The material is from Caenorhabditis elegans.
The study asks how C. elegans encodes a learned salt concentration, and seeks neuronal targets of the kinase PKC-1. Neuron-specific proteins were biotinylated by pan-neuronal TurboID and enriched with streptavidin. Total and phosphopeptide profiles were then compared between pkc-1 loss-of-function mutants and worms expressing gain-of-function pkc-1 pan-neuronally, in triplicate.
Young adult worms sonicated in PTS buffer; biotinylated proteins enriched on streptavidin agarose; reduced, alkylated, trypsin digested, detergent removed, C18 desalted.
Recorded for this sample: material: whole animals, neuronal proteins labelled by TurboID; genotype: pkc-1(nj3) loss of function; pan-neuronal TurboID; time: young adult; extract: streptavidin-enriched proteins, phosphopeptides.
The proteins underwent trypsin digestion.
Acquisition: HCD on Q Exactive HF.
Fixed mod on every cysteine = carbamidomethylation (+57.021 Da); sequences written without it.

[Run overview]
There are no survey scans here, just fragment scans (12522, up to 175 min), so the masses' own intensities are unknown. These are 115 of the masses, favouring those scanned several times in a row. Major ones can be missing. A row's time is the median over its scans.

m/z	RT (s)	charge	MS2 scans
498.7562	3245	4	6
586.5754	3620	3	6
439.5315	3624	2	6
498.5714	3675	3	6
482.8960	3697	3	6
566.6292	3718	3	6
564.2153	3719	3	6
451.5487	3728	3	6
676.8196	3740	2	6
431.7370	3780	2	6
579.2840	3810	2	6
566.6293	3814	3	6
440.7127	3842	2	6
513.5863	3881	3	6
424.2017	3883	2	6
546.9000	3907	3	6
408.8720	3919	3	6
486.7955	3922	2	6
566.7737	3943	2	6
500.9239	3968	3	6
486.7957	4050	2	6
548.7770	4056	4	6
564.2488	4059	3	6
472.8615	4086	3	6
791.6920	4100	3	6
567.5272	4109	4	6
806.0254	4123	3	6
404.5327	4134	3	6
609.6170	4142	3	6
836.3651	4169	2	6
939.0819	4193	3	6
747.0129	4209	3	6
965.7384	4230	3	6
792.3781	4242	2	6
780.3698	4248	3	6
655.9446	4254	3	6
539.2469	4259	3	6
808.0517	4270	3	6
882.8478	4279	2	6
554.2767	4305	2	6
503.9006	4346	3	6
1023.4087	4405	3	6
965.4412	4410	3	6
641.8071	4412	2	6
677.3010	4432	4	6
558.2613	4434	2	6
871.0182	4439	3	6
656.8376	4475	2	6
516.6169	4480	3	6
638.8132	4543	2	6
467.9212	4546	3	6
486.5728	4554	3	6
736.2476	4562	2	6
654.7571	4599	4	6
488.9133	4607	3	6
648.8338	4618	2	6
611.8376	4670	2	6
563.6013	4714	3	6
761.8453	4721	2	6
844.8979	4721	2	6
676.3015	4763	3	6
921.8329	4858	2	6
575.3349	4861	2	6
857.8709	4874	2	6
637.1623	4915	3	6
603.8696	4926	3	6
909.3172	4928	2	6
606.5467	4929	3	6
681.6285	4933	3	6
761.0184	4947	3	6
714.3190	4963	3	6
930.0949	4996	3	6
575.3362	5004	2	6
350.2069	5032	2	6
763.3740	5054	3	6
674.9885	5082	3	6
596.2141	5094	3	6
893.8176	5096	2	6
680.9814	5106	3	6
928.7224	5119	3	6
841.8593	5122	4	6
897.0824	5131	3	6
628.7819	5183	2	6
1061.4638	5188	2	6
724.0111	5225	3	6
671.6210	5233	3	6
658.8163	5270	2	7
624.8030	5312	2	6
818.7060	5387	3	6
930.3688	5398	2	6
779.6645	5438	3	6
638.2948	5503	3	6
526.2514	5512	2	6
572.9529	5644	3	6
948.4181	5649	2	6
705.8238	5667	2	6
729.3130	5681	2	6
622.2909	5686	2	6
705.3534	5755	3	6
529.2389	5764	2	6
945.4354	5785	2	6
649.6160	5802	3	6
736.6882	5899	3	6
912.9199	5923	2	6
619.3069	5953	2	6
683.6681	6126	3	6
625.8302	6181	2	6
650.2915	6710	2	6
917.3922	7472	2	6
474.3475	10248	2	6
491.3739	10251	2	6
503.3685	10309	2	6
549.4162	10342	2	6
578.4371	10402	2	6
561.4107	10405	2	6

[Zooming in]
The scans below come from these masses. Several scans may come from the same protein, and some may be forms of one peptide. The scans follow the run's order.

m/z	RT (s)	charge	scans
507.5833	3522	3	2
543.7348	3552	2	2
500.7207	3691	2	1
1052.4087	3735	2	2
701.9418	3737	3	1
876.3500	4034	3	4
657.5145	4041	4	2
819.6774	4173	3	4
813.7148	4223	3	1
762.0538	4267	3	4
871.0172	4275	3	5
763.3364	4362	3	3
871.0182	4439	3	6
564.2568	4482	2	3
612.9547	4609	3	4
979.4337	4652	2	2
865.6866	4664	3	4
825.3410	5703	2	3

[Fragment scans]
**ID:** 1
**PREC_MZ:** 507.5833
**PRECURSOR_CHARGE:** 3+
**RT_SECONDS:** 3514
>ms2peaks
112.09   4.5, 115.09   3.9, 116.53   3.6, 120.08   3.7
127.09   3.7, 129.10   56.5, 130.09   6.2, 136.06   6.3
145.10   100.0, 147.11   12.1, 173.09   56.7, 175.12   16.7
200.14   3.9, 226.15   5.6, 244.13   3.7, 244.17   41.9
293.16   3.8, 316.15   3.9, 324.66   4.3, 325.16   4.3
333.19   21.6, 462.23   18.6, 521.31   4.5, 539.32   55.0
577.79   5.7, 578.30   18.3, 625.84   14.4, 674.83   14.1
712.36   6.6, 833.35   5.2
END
Suggested sequence: TAASEKQS[+79.9663]VPPTPK
Estimated confidence: 0.70
Could also be: TAAS[+79.9663]EKQSVPPTPK, probability 0.20
The doubt is over which residue is modified.
Source protein: Aggrecan core protein (CELE_T23E7.2, H2KZS2)
Peaks accounted for, taking the likeliest candidate:
- 147.11: y1 +K
- 244.17: y2 +P
- 539.32: y5 +PPT
- 674.83: y12(2+)
- 173.09: b2 +TA
- 244.13: b3 +A
- 129.10: y1-H2O
- 130.09: y1-NH3
- 226.15: y2-H2O
- 521.31: y5-H2O
- 625.84: y12-H3PO4(2+)
- 145.10: a2

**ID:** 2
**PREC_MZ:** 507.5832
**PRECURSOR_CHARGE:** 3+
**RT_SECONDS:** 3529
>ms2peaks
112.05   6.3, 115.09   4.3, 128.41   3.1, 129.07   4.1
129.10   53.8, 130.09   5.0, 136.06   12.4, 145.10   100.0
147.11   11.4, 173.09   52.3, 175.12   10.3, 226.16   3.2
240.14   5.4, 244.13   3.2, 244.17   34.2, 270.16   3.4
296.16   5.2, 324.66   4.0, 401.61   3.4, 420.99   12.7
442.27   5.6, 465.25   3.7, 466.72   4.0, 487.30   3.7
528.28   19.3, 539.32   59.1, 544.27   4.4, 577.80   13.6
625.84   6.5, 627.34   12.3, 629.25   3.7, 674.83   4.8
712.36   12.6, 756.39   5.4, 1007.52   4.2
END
Suggested sequence: TAASEKQS[+79.9663]VPPTPK
Estimated confidence: 0.70
Could also be: TAAS[+79.9663]EKQSVPPTPK, probability 0.20
The doubt is over which residue is modified.
Source protein: Aggrecan core protein (CELE_T23E7.2, H2KZS2)
Peaks accounted for, taking the likeliest candidate:
- 147.11: y1 +K
- 244.17: y2 +P
- 442.27: y4 +PT
- 539.32: y5 +P
- 270.16: y5(2+)
- 674.83: y12(2+)
- 173.09: b2 +TA
- 244.13: b3 +A
- 129.10: y1-H2O
- 130.09: y1-NH3
- 226.16: y2-H2O
- 625.84: y12-H3PO4(2+)
- 145.10: a2
- 296.16: int(PPT)

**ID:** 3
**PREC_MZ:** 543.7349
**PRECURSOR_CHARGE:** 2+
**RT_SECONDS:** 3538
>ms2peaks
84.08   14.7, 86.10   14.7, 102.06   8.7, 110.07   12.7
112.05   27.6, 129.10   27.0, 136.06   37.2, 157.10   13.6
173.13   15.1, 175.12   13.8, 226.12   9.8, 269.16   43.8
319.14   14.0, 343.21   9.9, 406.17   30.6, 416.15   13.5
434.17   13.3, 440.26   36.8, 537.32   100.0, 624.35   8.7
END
Suggested sequence: [-17.0265]-QSS[+79.9663]PSPPPAR
Estimated confidence: 0.75
Could also be: [-17.0265]-QS[+79.9663]SPSPPPAR, probability 0.20
The doubt is over which residue is modified.
Source protein: Aggrecan core protein (CELE_T23E7.2, H2KZS2)
Peaks accounted for, taking the likeliest candidate:
- 175.12: y1 +R
- 343.21: y3 +PA
- 440.26: y4 +P
- 537.32: y5 +P
- 269.16: y5(2+)
- 624.35: y6 +S

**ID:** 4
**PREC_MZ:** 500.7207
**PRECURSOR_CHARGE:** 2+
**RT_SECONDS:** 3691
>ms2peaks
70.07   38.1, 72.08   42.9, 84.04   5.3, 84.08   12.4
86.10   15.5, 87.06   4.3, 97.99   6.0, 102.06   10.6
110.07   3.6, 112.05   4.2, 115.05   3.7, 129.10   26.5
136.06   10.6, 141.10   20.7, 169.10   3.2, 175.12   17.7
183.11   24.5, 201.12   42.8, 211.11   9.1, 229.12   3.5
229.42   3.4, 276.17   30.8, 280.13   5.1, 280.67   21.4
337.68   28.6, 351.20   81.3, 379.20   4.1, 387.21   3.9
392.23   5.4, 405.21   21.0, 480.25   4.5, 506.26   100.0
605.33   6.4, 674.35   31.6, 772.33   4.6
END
Suggested sequence: EVS[+79.9663]VTETR
Estimated confidence: 0.99
Could also be: n/a
Source protein: GHMP kinase C-terminal domain-containing protein (mvk-1, A0A8S4QB65)
Peaks accounted for:
- 175.12: y1 +R
- 276.17: y2 +T
- 405.21: y3 +E
- 506.26: y4 +T
- 605.33: y5 +V
- 772.33: y6 +S[+79.9663]
- 229.12: b2 +EV
- 674.35: y6-H3PO4
- 337.68: y6-H3PO4(2+)
- 211.11: b2-H2O
- 102.06: a1
- 201.12: a2
- 72.08: immonium V
- 84.04: immonium E-H2O

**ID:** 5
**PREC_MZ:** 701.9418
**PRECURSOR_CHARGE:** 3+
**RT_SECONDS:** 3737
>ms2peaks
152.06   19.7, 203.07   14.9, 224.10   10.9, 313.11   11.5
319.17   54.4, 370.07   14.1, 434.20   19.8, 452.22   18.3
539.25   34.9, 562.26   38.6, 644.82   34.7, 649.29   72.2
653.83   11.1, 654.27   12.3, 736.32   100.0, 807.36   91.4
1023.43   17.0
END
Suggested sequence: SDS[+79.9663]PGLDSQNSEASSQDSGR
Estimated confidence: 0.95
Could also be: n/a
Source protein: KH domain-containing protein akap-1 (akap-1, Q09285)
Peaks accounted for:
- 319.17: y3 +SGR
- 434.20: y4 +D
- 562.26: y5 +Q
- 649.29: y6 +S
- 736.32: y7 +S
- 807.36: y8 +A
- 1023.43: y10 +SE
- 203.07: b2 +SD
- 370.07: b3 +S[+79.9663]
- 539.25: b6-H3PO4
- 654.27: b7-H3PO4

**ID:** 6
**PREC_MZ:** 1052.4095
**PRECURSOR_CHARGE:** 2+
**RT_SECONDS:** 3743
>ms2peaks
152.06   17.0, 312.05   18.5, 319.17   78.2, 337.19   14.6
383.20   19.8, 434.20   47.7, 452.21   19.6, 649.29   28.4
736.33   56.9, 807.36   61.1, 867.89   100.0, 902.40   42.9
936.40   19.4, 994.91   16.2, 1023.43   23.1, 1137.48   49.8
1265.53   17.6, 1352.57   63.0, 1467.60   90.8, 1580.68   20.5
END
Same neutral mass as scan 5, in a different charge state and at about the same time. The peaks in common include scan 5's y3, y4, y6, y7, y8 and y10.
Suggested sequence: SDS[+79.9663]PGLDSQNSEASSQDSGR
Estimated confidence: 0.90
Could also be: S[+79.9663]DSPGLDSQNSEASSQDSGR, probability 0.10
The doubt is over which residue is modified.
Source protein: KH domain-containing protein akap-1 (akap-1, Q09285)
Peaks accounted for, taking the likeliest candidate:
- 319.17: y3 +SGR
- 434.20: y4 +D
- 649.29: y6 +SQ
- 736.33: y7 +S
- 807.36: y8 +A
- 936.40: y9 +E
- 1023.43: y10 +S
- 1137.48: y11 +N
- 1265.53: y12 +Q
- 1352.57: y13 +S
- 1467.60: y14 +D
- 1580.68: y15 +L
- 867.89: y17(2+) +PG
- 902.40: y18-H3PO4(2+)
- 383.20: int(PGLD)

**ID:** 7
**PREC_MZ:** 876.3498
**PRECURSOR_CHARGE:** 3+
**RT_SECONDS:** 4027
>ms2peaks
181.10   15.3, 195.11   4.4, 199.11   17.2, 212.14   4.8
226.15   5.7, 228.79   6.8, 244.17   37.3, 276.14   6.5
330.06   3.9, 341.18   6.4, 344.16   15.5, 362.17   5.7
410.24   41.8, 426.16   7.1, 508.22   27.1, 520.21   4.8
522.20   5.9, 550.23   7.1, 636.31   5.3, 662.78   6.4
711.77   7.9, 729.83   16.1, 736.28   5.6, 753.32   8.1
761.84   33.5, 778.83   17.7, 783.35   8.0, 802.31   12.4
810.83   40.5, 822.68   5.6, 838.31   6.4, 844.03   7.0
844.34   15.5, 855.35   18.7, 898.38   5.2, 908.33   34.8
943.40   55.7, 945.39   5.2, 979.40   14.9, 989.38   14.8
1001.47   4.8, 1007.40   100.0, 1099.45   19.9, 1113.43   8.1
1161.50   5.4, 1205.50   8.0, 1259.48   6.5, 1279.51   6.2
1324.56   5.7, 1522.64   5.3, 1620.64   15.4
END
Suggested sequence: KM[+15.9949]EDSEDGVPTYCSNDM[+15.9949]KPS[+79.9663]PK
Estimated confidence: 0.99
Could also be: n/a
Source protein: JNK-interacting protein (unc-16, P34609)
Peaks accounted for:
- 244.17: y2 +PK
- 508.22: y4 +PS[+79.9663]
- 636.31: y5 +K
- 783.35: y6 +M[+15.9949]
- 898.38: y7 +D
- 1099.45: y9 +SN
- 550.23: y9(2+)
- 1259.48: y10 +C
- 711.77: y11(2+) +Y
- 1620.64: y13 +PT
- 810.83: y13(2+)
- 276.14: b2 +KM[+15.9949]
- 520.21: b4 +ED
- 736.28: b6 +SE
- 426.16: b7(2+) +D
- 908.33: b8 +G
- 1007.40: b9 +V
- 1205.50: b11 +PT
- 226.15: y2-H2O
- 410.24: y4-H3PO4
- 1001.47: y9-H3PO4
- 1161.50: y10-H3PO4
- 1324.56: y11-H3PO4
- 662.78: y11-H3PO4(2+)
- 761.84: y13-H3PO4(2+)
- 778.83: y13-CH4SO(2+)
- 802.31: y13-NH3(2+)
- 212.14: b2-CH4SO
- 341.18: b3-CH4SO
- 943.40: b9-CH4SO
- 989.38: b9-H2O
- 979.40: a9
- 181.10: int(PT-H2O)
- 199.11: int(PT)
- 344.16: int(PTY-H2O)
- 362.17: int(PTY)
- 522.20: int(PTYC)

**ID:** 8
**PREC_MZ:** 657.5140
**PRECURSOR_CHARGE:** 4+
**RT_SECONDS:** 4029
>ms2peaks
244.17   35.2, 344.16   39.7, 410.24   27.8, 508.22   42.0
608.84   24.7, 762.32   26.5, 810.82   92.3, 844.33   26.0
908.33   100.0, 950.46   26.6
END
Same neutral mass as scan 7, in a different charge state and at about the same time. Shared peaks include that scan's b8, y2, y4 and y13(2+).
Suggested sequence: KM[+15.9949]EDSEDGVPTYCSNDM[+15.9949]KPS[+79.9663]PK
Estimated confidence: 0.60
Could also be: something else, probability 0.40
Source protein: JNK-interacting protein (unc-16, P34609), if the peptide is right
Peaks accounted for:
- 244.17: y2 +PK
- 508.22: y4 +PS[+79.9663]
- 810.82: y13(2+)
- 908.33: b8
- 410.24: y4-H3PO4

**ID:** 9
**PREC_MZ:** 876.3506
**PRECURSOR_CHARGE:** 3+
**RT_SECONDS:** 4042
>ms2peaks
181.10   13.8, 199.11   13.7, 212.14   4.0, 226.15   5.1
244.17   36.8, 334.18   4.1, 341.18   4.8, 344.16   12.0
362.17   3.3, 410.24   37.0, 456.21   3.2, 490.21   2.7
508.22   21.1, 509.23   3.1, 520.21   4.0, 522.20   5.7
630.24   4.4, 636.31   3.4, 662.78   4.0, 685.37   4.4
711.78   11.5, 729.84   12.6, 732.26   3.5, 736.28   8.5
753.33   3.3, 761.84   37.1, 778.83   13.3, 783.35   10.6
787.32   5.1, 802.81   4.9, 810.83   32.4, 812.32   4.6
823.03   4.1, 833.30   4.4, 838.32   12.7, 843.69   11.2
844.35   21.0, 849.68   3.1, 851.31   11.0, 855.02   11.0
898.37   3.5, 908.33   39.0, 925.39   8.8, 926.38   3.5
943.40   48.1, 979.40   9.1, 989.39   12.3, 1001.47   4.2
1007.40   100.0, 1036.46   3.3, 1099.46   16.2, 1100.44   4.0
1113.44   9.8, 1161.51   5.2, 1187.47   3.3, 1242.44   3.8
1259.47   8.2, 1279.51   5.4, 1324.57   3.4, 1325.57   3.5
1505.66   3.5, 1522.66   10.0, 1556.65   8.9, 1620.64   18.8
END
Same precursor as scan 7 and at about the same time. Recurring here: that scan's y5, y6, y7, y9, y10, y11(2+), y13 and y13(2+).
Suggested sequence: KM[+15.9949]EDSEDGVPTYCSNDM[+15.9949]KPS[+79.9663]PK
Estimated confidence: 0.99
Could also be: n/a
Source protein: JNK-interacting protein (unc-16, P34609)
Peaks accounted for:
- 244.17: y2 +PK
- 508.22: y4 +PS[+79.9663]
- 636.31: y5 +K
- 783.35: y6 +M[+15.9949]
- 898.37: y7 +D
- 1099.46: y9 +SN
- 1259.47: y10 +C
- 630.24: y10(2+)
- 711.78: y11(2+) +Y
- 1620.64: y13 +PT
- 810.83: y13(2+)
- 520.21: b4
- 736.28: b6 +SE
- 851.31: b7 +D
- 908.33: b8 +G
- 1007.40: b9 +V
- 226.15: y2-H2O
- 410.24: y4-H3PO4
- 490.21: y4-H2O
- 685.37: y6-H3PO4
- 1001.47: y9-H3PO4
- 1161.51: y10-H3PO4
- 1242.44: y10-NH3
- 1324.57: y11-H3PO4
- 662.78: y11-H3PO4(2+)
- 1522.66: y13-H3PO4
- 1556.65: y13-CH4SO
- 761.84: y13-H3PO4(2+)
- 778.83: y13-CH4SO(2+)
- 212.14: b2-CH4SO
- 341.18: b3-CH4SO
- 456.21: b4-CH4SO
- 787.32: b7-CH4SO
- 833.30: b7-H2O
- 943.40: b9-CH4SO
- 989.39: b9-H2O
- 1187.47: b11-H2O
- 1100.44: b19-NH3(2+)
- 979.40: a9
- 843.69: p-H3PO4(3+)
- 855.02: p-CH4SO(3+)
- 181.10: int(PT-H2O)
- 199.11: int(PT)
- 344.16: int(PTY-H2O)
- 362.17: int(PTY)
- 522.20: int(PTYC)
- 1325.57: y11-H3PO4+i

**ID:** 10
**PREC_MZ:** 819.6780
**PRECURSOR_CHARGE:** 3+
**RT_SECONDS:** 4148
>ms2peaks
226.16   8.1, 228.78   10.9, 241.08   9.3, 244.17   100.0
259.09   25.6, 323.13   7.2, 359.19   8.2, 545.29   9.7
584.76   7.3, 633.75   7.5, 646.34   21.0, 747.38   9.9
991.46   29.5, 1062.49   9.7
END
Suggested sequence: EAAS[+79.9663]PKQSEEEEADETTSVDPK
Estimated confidence: 0.75
Could also be: EAASPKQS[+79.9663]EEEEADETTSVDPK, probability 0.15
The doubt is over which residue is modified.
Source protein: JNK-interacting protein (unc-16, P34609)
Peaks accounted for, taking the likeliest candidate:
- 244.17: y2 +PK
- 359.19: y3 +D
- 545.29: y5 +SV
- 646.34: y6 +T
- 747.38: y7 +T
- 991.46: y9 +DE
- 1062.49: y10 +A
- 633.75: b11(2+)
- 226.16: y2-H2O
- 584.76: b11-H3PO4(2+)
- 241.08: int(EE-H2O)
- 259.09: int(EE)

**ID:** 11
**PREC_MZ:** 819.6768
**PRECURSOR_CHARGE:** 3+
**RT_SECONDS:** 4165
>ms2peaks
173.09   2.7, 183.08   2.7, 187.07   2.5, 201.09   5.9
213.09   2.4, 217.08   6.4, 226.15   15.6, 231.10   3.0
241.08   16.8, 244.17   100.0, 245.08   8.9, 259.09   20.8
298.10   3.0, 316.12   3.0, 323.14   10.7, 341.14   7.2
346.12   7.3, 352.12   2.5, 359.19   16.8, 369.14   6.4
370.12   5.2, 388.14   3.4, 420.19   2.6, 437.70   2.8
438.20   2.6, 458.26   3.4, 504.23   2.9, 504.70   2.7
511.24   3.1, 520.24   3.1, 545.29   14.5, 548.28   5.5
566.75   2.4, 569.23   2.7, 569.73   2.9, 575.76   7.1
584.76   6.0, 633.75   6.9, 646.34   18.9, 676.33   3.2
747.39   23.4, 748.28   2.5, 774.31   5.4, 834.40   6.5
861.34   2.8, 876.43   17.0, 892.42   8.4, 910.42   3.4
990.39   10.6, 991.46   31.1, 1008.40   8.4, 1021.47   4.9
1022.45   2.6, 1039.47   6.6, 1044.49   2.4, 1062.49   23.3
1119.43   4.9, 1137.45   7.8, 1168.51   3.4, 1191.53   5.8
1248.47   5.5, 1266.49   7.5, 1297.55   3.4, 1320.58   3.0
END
Suggested sequence: EAAS[+79.9663]PKQSEEEEADETTSVDPK
Estimated confidence: 0.99
Could also be: n/a
Source protein: JNK-interacting protein (unc-16, P34609)
Peaks accounted for:
- 244.17: y2 +PK
- 359.19: y3 +D
- 458.26: y4 +V
- 545.29: y5 +S
- 646.34: y6 +T
- 747.39: y7 +T
- 876.43: y8 +E
- 991.46: y9 +D
- 1062.49: y10 +A
- 1191.53: y11 +E
- 1320.58: y12 +E
- 201.09: b2 +EA
- 1008.40: b9
- 504.70: b9(2+)
- 1137.45: b10 +E
- 569.23: b10(2+)
- 1266.49: b11 +E
- 633.75: b11(2+)
- 226.15: y2-H2O
- 1044.49: y10-H2O
- 183.08: b2-H2O
- 341.14: b4-H3PO4
- 438.20: b5-H3PO4
- 774.31: b7-H2O
- 861.34: b8-H2O
- 910.42: b9-H3PO4
- 990.39: b9-H2O
- 1039.47: b10-H3PO4
- 1119.43: b10-H2O
- 520.24: b10-H3PO4(2+)
- 1168.51: b11-H3PO4
- 1248.47: b11-H2O
- 584.76: b11-H3PO4(2+)
- 1297.55: b12-H3PO4
- 173.09: a2
- 187.07: int(AD)
- 213.09: int(DP)
- 217.08: int(SE)
- 231.10: int(ET)
- 241.08: int(EE-H2O)
- 245.08: int(DE)
- 259.09: int(EE)
- 298.10: int(EAD-H2O)
- 316.12: int(EAD)
- 346.12: int(SEE)
- 370.12: int(EEE-H2O)
- 388.14: int(EEE)
- 569.73: b10(2+)+i

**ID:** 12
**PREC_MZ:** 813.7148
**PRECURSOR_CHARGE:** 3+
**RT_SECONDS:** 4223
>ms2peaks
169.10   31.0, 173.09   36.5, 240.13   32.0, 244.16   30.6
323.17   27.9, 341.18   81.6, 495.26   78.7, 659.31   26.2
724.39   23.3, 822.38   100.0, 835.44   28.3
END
Suggested sequence: ATPAAT[+79.9663]PAATATPAATATPAATGT[+79.9663]PK
Estimated confidence: 0.15
Could also be: ATPAATPAATAT[+79.9663]PAATATPAATGT[+79.9663]PK, probability 0.10; ATPAATPAATATPAATAT[+79.9663]PAATGT[+79.9663]PK, probability 0.10; ATPAATPAATATPAAT[+79.9663]ATPAATGT[+79.9663]PK, probability 0.05; something else, probability 0.60
The doubt is over which residue is modified.
Source protein: Aggrecan core protein (CELE_T23E7.2, H2KZS2), if the peptide is right
Peaks accounted for, taking the likeliest candidate:
- 244.16: y2 +PK
- 822.38: y8
- 173.09: b2 +AT
- 341.18: b4 +PA
- 724.39: y8-H3PO4
- 659.31: y14-NH3(2+)
- 323.17: b4-H2O
- 495.26: b6-H3PO4
- 835.44: b10-H3PO4
- 169.10: int(PA)
- 240.13: int(PAA)

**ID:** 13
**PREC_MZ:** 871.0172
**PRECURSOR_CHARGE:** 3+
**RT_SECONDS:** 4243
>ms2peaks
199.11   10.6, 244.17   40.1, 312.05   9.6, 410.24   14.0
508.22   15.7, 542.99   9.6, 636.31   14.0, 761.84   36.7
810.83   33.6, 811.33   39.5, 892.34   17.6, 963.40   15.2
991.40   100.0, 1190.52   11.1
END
Compared with scan 7, this peptide measures about 16.00 Da lighter. Recurring here: that scan's y2, y4, y5 and y13(2+). Shifted by that mass: scan 7's b8 to 892.34, b9 to 991.40.
Suggested sequence: KMEDSEDGVPTYCSNDM[+15.9949]KPS[+79.9663]PK
Estimated confidence: 0.60
Could also be: something else, probability 0.40
Source protein: JNK-interacting protein (unc-16, P34609), if the peptide is right
Peaks accounted for:
- 244.17: y2 +PK
- 508.22: y4 +PS[+79.9663]
- 636.31: y5 +K
- 810.83: y13(2+)
- 892.34: b8
- 991.40: b9 +V
- 410.24: y4-H3PO4
- 761.84: y13-H3PO4(2+)
- 963.40: a9
- 199.11: int(PT)
- 811.33: y13(2+)+i

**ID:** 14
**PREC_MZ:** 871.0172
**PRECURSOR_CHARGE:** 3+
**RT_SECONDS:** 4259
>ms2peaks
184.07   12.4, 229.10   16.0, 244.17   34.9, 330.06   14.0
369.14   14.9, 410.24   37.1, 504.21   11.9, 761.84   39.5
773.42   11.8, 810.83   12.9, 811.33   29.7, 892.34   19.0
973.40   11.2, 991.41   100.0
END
Compared with scan 7, this peptide measures about 16.00 Da lighter. Shared peaks include that scan's y2 and y13(2+). Moved by the same mass: scan 7's b4 to 504.21, b8 to 892.34, b9 to 991.41.
Suggested sequence: KMEDSEDGVPTYCSNDM[+15.9949]KPS[+79.9663]PK
Estimated confidence: 0.60
Could also be: something else, probability 0.40
Source protein: JNK-interacting protein (unc-16, P34609), if the peptide is right
Peaks accounted for:
- 244.17: y2 +PK
- 810.83: y13(2+)
- 504.21: b4
- 892.34: b8
- 991.41: b9 +V
- 410.24: y4-H3PO4
- 761.84: y13-H3PO4(2+)
- 973.40: b9-H2O

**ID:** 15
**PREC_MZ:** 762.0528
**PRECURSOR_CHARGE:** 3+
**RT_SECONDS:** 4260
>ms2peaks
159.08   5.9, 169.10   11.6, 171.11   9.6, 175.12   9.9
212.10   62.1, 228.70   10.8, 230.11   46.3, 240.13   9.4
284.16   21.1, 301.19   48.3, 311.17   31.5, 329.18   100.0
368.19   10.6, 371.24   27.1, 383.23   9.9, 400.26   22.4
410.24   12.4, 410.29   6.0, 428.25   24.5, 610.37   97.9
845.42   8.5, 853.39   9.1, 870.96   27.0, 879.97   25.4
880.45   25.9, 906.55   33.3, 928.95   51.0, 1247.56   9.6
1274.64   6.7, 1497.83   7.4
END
Suggested sequence: GTAVVPAAGASQGGSS[+79.9663]PAKPAAPVR
Estimated confidence: 0.65
Could also be: GTAVVPAAGASQGGS[+79.9663]SPAKPAAPVR, probability 0.15; GTAVVPAAGAS[+79.9663]QGGSSPAKPAAPVR, probability 0.05
The doubt is over which residue is modified.
Source protein: C-CAP/cofactor C-like domain-containing protein (cas-1, Q95YA9)
Peaks accounted for, taking the likeliest candidate:
- 175.12: y1 +R
- 371.24: y3 +PV
- 610.37: y6 +PAA
- 906.55: y9 +PAK
- 1274.64: y13
- 928.95: y20(2+)
- 159.08: b2 +GT
- 230.11: b3 +A
- 329.18: b4 +V
- 428.25: b5 +V
- 879.97: y20-H3PO4(2+)
- 212.10: b3-H2O
- 311.17: b4-H2O
- 410.24: b5-H2O
- 301.19: a4
- 400.26: a5
- 169.10: int(PA)
- 171.11: int(AV)
- 240.13: int(PAA)
- 368.19: int(PAAGA)

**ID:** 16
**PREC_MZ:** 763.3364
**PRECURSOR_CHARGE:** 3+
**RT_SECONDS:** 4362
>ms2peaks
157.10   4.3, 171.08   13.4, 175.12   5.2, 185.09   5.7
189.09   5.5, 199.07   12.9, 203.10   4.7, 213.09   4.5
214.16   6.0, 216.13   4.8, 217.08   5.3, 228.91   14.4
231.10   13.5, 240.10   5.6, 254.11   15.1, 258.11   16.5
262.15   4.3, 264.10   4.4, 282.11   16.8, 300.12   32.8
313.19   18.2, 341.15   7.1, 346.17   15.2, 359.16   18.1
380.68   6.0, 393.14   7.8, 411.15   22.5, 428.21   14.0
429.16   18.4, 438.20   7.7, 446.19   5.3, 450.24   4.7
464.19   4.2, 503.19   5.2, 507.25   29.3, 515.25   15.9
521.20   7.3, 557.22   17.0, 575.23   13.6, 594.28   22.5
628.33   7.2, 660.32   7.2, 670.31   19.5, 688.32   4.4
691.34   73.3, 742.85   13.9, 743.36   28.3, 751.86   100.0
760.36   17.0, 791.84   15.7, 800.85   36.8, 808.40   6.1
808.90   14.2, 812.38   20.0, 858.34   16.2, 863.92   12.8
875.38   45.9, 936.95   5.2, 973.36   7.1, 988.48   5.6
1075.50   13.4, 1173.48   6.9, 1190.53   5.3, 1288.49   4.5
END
Suggested sequence: ESTEQLPSKDSLDS[+79.9663]PSGSTSR
Estimated confidence: 0.99
Could also be: n/a
Source protein: GHMP kinase C-terminal domain-containing protein (mvk-1, A0A8S4QB65)
Peaks accounted for:
- 175.12: y1 +R
- 262.15: y2 +S
- 450.24: y4 +ST
- 507.25: y5 +G
- 594.28: y6 +S
- 691.34: y7 +P
- 346.17: y7(2+)
- 858.34: y8 +S[+79.9663]
- 973.36: y9 +D
- 1173.48: y11 +SL
- 1288.49: y12 +D
- 800.85: y15(2+) +PSK
- 217.08: b2 +ES
- 575.23: b5 +TEQ
- 688.32: b6 +L
- 760.36: y8-H3PO4
- 380.68: y8-H3PO4(2+)
- 875.38: y9-H3PO4
- 438.20: y9-H3PO4(2+)
- 988.48: y10-H3PO4
- 1075.50: y11-H3PO4
- 1190.53: y12-H3PO4
- 751.86: y15-H3PO4(2+)
- 791.84: y15-H2O(2+)
- 808.40: y16-H3PO4(2+)
- 936.95: y18-H3PO4(2+)
- 199.07: b2-H2O
- 300.12: b3-H2O
- 429.16: b4-H2O
- 557.22: b5-H2O
- 670.31: b6-H2O
- 189.09: a2
- 660.32: a6
- 157.10: int(PS-CO)
- 185.09: int(PS)
- 203.10: int(TE-CO)
- 213.09: int(TE-H2O)
- 216.13: int(SK)
- 231.10: int(TE)
- 240.10: int(EQ-H2O)
- 258.11: int(EQ)
- 313.19: int(PSK)
- 341.15: int(TEQ-H2O)
- 359.16: int(TEQ)
- 428.21: int(PSKD)
- 446.19: int(STEQ)
- 515.25: int(PSKDS)
- 628.33: int(PSKDSL)

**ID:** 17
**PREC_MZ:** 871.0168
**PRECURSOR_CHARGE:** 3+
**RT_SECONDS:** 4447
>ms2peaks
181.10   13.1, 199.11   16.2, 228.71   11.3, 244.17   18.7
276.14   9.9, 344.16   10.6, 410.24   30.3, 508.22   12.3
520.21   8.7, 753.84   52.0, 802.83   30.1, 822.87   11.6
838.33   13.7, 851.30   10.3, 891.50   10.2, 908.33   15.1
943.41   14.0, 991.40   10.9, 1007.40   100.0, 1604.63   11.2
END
Against scan 7, the neutral mass is about 16.00 Da lighter. Recurring here: that scan's b2, b4, b8, b9, y2 and y4. Moved by the same mass, divided by the ion's charge: scan 7's y13 to 1604.63, y13(2+) to 802.83.
Suggested sequence: KM[+15.9949]EDSEDGVPTYCSNDMKPS[+79.9663]PK
Estimated confidence: 0.90
Could also be: n/a
Source protein: JNK-interacting protein (unc-16, P34609)
Peaks accounted for:
- 244.17: y2 +PK
- 508.22: y4 +PS[+79.9663]
- 1604.63: y13
- 802.83: y13(2+)
- 276.14: b2 +KM[+15.9949]
- 520.21: b4 +ED
- 851.30: b7 +SED
- 908.33: b8 +G
- 1007.40: b9 +V
- 410.24: y4-H3PO4
- 753.84: y13-H3PO4(2+)
- 181.10: int(PT-H2O)
- 199.11: int(PT)

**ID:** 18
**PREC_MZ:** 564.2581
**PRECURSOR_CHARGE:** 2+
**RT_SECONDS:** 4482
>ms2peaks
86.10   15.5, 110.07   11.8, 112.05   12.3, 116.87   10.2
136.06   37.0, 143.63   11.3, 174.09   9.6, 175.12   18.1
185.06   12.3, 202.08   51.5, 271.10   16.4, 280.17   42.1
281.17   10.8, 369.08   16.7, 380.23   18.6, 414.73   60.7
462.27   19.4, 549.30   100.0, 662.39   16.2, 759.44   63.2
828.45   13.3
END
Suggested sequence: SNS[+79.9663]PLSSSLR
Estimated confidence: 0.99
Could also be: n/a
Source protein: PWWP domain-containing protein (C06A5.3, Q5TYK5)
Peaks accounted for:
- 175.12: y1 +R
- 462.27: y4 +SSL
- 549.30: y5 +S
- 662.39: y6 +L
- 759.44: y7 +P
- 380.23: y7(2+)
- 202.08: b2 +SN
- 369.08: b3 +S[+79.9663]
- 828.45: y8-H3PO4
- 414.73: y8-H3PO4(2+)
- 185.06: b2-NH3
- 271.10: b3-H3PO4
- 174.09: a2
- 86.10: immonium L/I

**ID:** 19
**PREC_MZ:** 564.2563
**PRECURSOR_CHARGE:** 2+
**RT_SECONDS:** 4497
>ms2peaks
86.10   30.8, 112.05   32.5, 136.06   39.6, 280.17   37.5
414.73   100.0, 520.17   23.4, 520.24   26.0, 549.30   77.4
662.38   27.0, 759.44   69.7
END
Same precursor as scan 18 and at about the same time. Shared peaks include that scan's y5, y6 and y7.
Suggested sequence: SNS[+79.9663]PLSSSLR
Estimated confidence: 0.85
Could also be: something else, probability 0.15
Source protein: PWWP domain-containing protein (C06A5.3, Q5TYK5)
Peaks accounted for:
- 549.30: y5
- 662.38: y6 +L
- 759.44: y7 +P
- 414.73: y8-H3PO4(2+)
- 86.10: immonium L/I

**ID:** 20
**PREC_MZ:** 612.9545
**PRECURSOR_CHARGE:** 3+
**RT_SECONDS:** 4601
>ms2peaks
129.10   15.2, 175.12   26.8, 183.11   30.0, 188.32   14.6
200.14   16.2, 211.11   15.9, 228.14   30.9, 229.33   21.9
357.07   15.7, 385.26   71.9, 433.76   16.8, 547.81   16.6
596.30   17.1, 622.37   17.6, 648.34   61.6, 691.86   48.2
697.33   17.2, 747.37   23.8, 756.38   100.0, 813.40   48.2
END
Suggested sequence: LNESSDIDRSPAS[+79.9663]PLR
Estimated confidence: 0.85
Could also be: LNESSDIDRS[+79.9663]PASPLR, probability 0.10
The doubt is over which residue is modified.
Source protein: KH domain-containing protein akap-1 (akap-1, Q09285)
Peaks accounted for, taking the likeliest candidate:
- 175.12: y1 +R
- 385.26: y3 +PL
- 596.30: y10(2+)
- 697.33: y12(2+) +SD
- 228.14: b2 +LN
- 622.37: y6-H3PO4
- 648.34: y12-H3PO4(2+)
- 691.86: y13-H3PO4(2+)
- 756.38: y14-H3PO4(2+)
- 813.40: y15-H3PO4(2+)
- 211.11: b2-NH3
- 200.14: a2

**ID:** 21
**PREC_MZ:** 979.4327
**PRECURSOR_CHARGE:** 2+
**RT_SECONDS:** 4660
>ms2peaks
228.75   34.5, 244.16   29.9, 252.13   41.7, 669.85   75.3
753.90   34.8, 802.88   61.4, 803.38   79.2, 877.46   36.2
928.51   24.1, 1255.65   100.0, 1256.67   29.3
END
Suggested sequence: S[+79.9663]SVPAT[+79.9663]PTESNLTTPAPK
Estimated confidence: 0.60
Could also be: SS[+79.9663]VPAT[+79.9663]PTESNLTTPAPK, probability 0.25
The doubt is over which residue is modified.
Source protein: Aggrecan core protein (CELE_T23E7.2, H2KZS2)
Peaks accounted for, taking the likeliest candidate:
- 244.16: y2 +PK
- 928.51: y9
- 1255.65: y12 +PTE
- 802.88: y15(2+) +PAT[+79.9663]
- 669.85: y13-H3PO4(2+)
- 753.90: y15-H3PO4(2+)
- 803.38: y15(2+)+i

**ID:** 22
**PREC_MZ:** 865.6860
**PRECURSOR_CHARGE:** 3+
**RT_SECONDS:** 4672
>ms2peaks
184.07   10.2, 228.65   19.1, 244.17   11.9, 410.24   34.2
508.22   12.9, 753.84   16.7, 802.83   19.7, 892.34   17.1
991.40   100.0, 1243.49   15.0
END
Relative to scan 17, this peptide measures about 15.99 Da lighter. The peaks in common include scan 17's y2, y4 and y13(2+). Shifted by that mass: that scan's b8 to 892.34, b9 to 991.40.
Suggested sequence: KMEDSEDGVPTYCSNDMKPS[+79.9663]PK
Estimated confidence: 0.60
Could also be: something else, probability 0.40
Source protein: JNK-interacting protein (unc-16, P34609), if the peptide is right
Peaks accounted for:
- 244.17: y2 +PK
- 508.22: y4 +PS[+79.9663]
- 1243.49: y10
- 802.83: y13(2+) +PTY
- 892.34: b8
- 991.40: b9 +V
- 410.24: y4-H3PO4
- 753.84: y13-H3PO4(2+)

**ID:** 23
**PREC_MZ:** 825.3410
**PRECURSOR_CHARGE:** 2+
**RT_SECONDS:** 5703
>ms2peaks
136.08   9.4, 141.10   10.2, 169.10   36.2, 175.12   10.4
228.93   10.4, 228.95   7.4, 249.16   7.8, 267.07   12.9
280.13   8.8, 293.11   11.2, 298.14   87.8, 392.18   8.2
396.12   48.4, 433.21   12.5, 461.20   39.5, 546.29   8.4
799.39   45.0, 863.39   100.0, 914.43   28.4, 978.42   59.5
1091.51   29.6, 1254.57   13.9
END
Suggested sequence: S[+79.9663]VEYIDPDM[+15.9949]ISER
Estimated confidence: 0.99
Could also be: n/a
Source protein: JNK-interacting protein (unc-16, P34609)
Peaks accounted for:
- 175.12: y1 +R
- 863.39: y7
- 978.42: y8 +D
- 1091.51: y9 +I
- 1254.57: y10 +Y
- 267.07: b2 +S[+79.9663]V
- 396.12: b3 +E
- 799.39: y7-CH4SO
- 169.10: b2-H3PO4
- 298.14: b3-H3PO4
- 461.20: b4-H3PO4
- 293.11: int(EY)
- 392.18: int(VEY)
- 136.08: immonium Y

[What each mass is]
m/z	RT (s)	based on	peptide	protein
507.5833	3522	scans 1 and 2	TAASEKQS[+79.9663]VPPTPK (site uncertain)	Aggrecan core protein (H2KZS2)
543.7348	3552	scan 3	[-17.0265]-QSS[+79.9663]PSPPPAR (site uncertain)	Aggrecan core protein (H2KZS2)
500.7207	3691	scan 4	EVS[+79.9663]VTETR	mvk-1
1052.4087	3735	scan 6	SDS[+79.9663]PGLDSQNSEASSQDSGR (site uncertain)	akap-1
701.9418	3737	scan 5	SDS[+79.9663]PGLDSQNSEASSQDSGR	akap-1
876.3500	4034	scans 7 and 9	KM[+15.9949]EDSEDGVPTYCSNDM[+15.9949]KPS[+79.9663]PK	unc-16
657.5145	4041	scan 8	KM[+15.9949]EDSEDGVPTYCSNDM[+15.9949]KPS[+79.9663]PK (uncertain)	unc-16, if the peptide is right
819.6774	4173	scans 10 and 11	EAAS[+79.9663]PKQSEEEEADETTSVDPK	unc-16
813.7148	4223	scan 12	ATPAAT[+79.9663]PAATATPAATATPAATGT[+79.9663]PK (only a guess)	Aggrecan core protein (H2KZS2), if the peptide is right
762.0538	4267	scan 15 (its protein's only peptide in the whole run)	GTAVVPAAGASQGGSS[+79.9663]PAKPAAPVR (site uncertain)	cas-1 (rests on one peptide)
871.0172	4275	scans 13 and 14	KMEDSEDGVPTYCSNDM[+15.9949]KPS[+79.9663]PK (uncertain)	unc-16, if the peptide is right
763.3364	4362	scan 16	ESTEQLPSKDSLDS[+79.9663]PSGSTSR	mvk-1
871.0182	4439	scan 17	KM[+15.9949]EDSEDGVPTYCSNDMKPS[+79.9663]PK	unc-16
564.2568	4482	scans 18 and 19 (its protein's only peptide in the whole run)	SNS[+79.9663]PLSSSLR	C06A5.3 (rests on one peptide)
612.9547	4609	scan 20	LNESSDIDRSPAS[+79.9663]PLR (site uncertain)	akap-1
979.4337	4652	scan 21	S[+79.9663]SVPAT[+79.9663]PTESNLTTPAPK (site uncertain)	Aggrecan core protein (H2KZS2)
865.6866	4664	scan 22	KMEDSEDGVPTYCSNDMKPS[+79.9663]PK (uncertain)	unc-16, if the peptide is right
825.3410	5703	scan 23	S[+79.9663]VEYIDPDM[+15.9949]ISER	unc-16

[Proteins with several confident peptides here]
- Scans 1, 2, 3 and 21: 3 peptides of Aggrecan core protein (CELE_T23E7.2, H2KZS2). These scans cover residues 301-314, 450-467 and 578-587 of its 988 residues. Scan 12 may belong here too.
- Scans 4 and 16: 2 peptides of GHMP kinase C-terminal domain-containing protein (mvk-1, A0A8S4QB65). These scans cover residues 44-51 and 108-128 of its 737 residues.
- Scans 5, 6 and 20: 2 peptides of KH domain-containing protein akap-1 (akap-1, Q09285). These scans cover residues 375-390 and 489-508 of its 867 residues.
- Scans 7, 9, 10, 11, 17 and 23: 3 peptides of JNK-interacting protein (unc-16, P34609). These scans cover residues 298-319, 544-556 and 770-791 of its 1190 residues. Scans 8, 13, 14 and 22 may belong here too.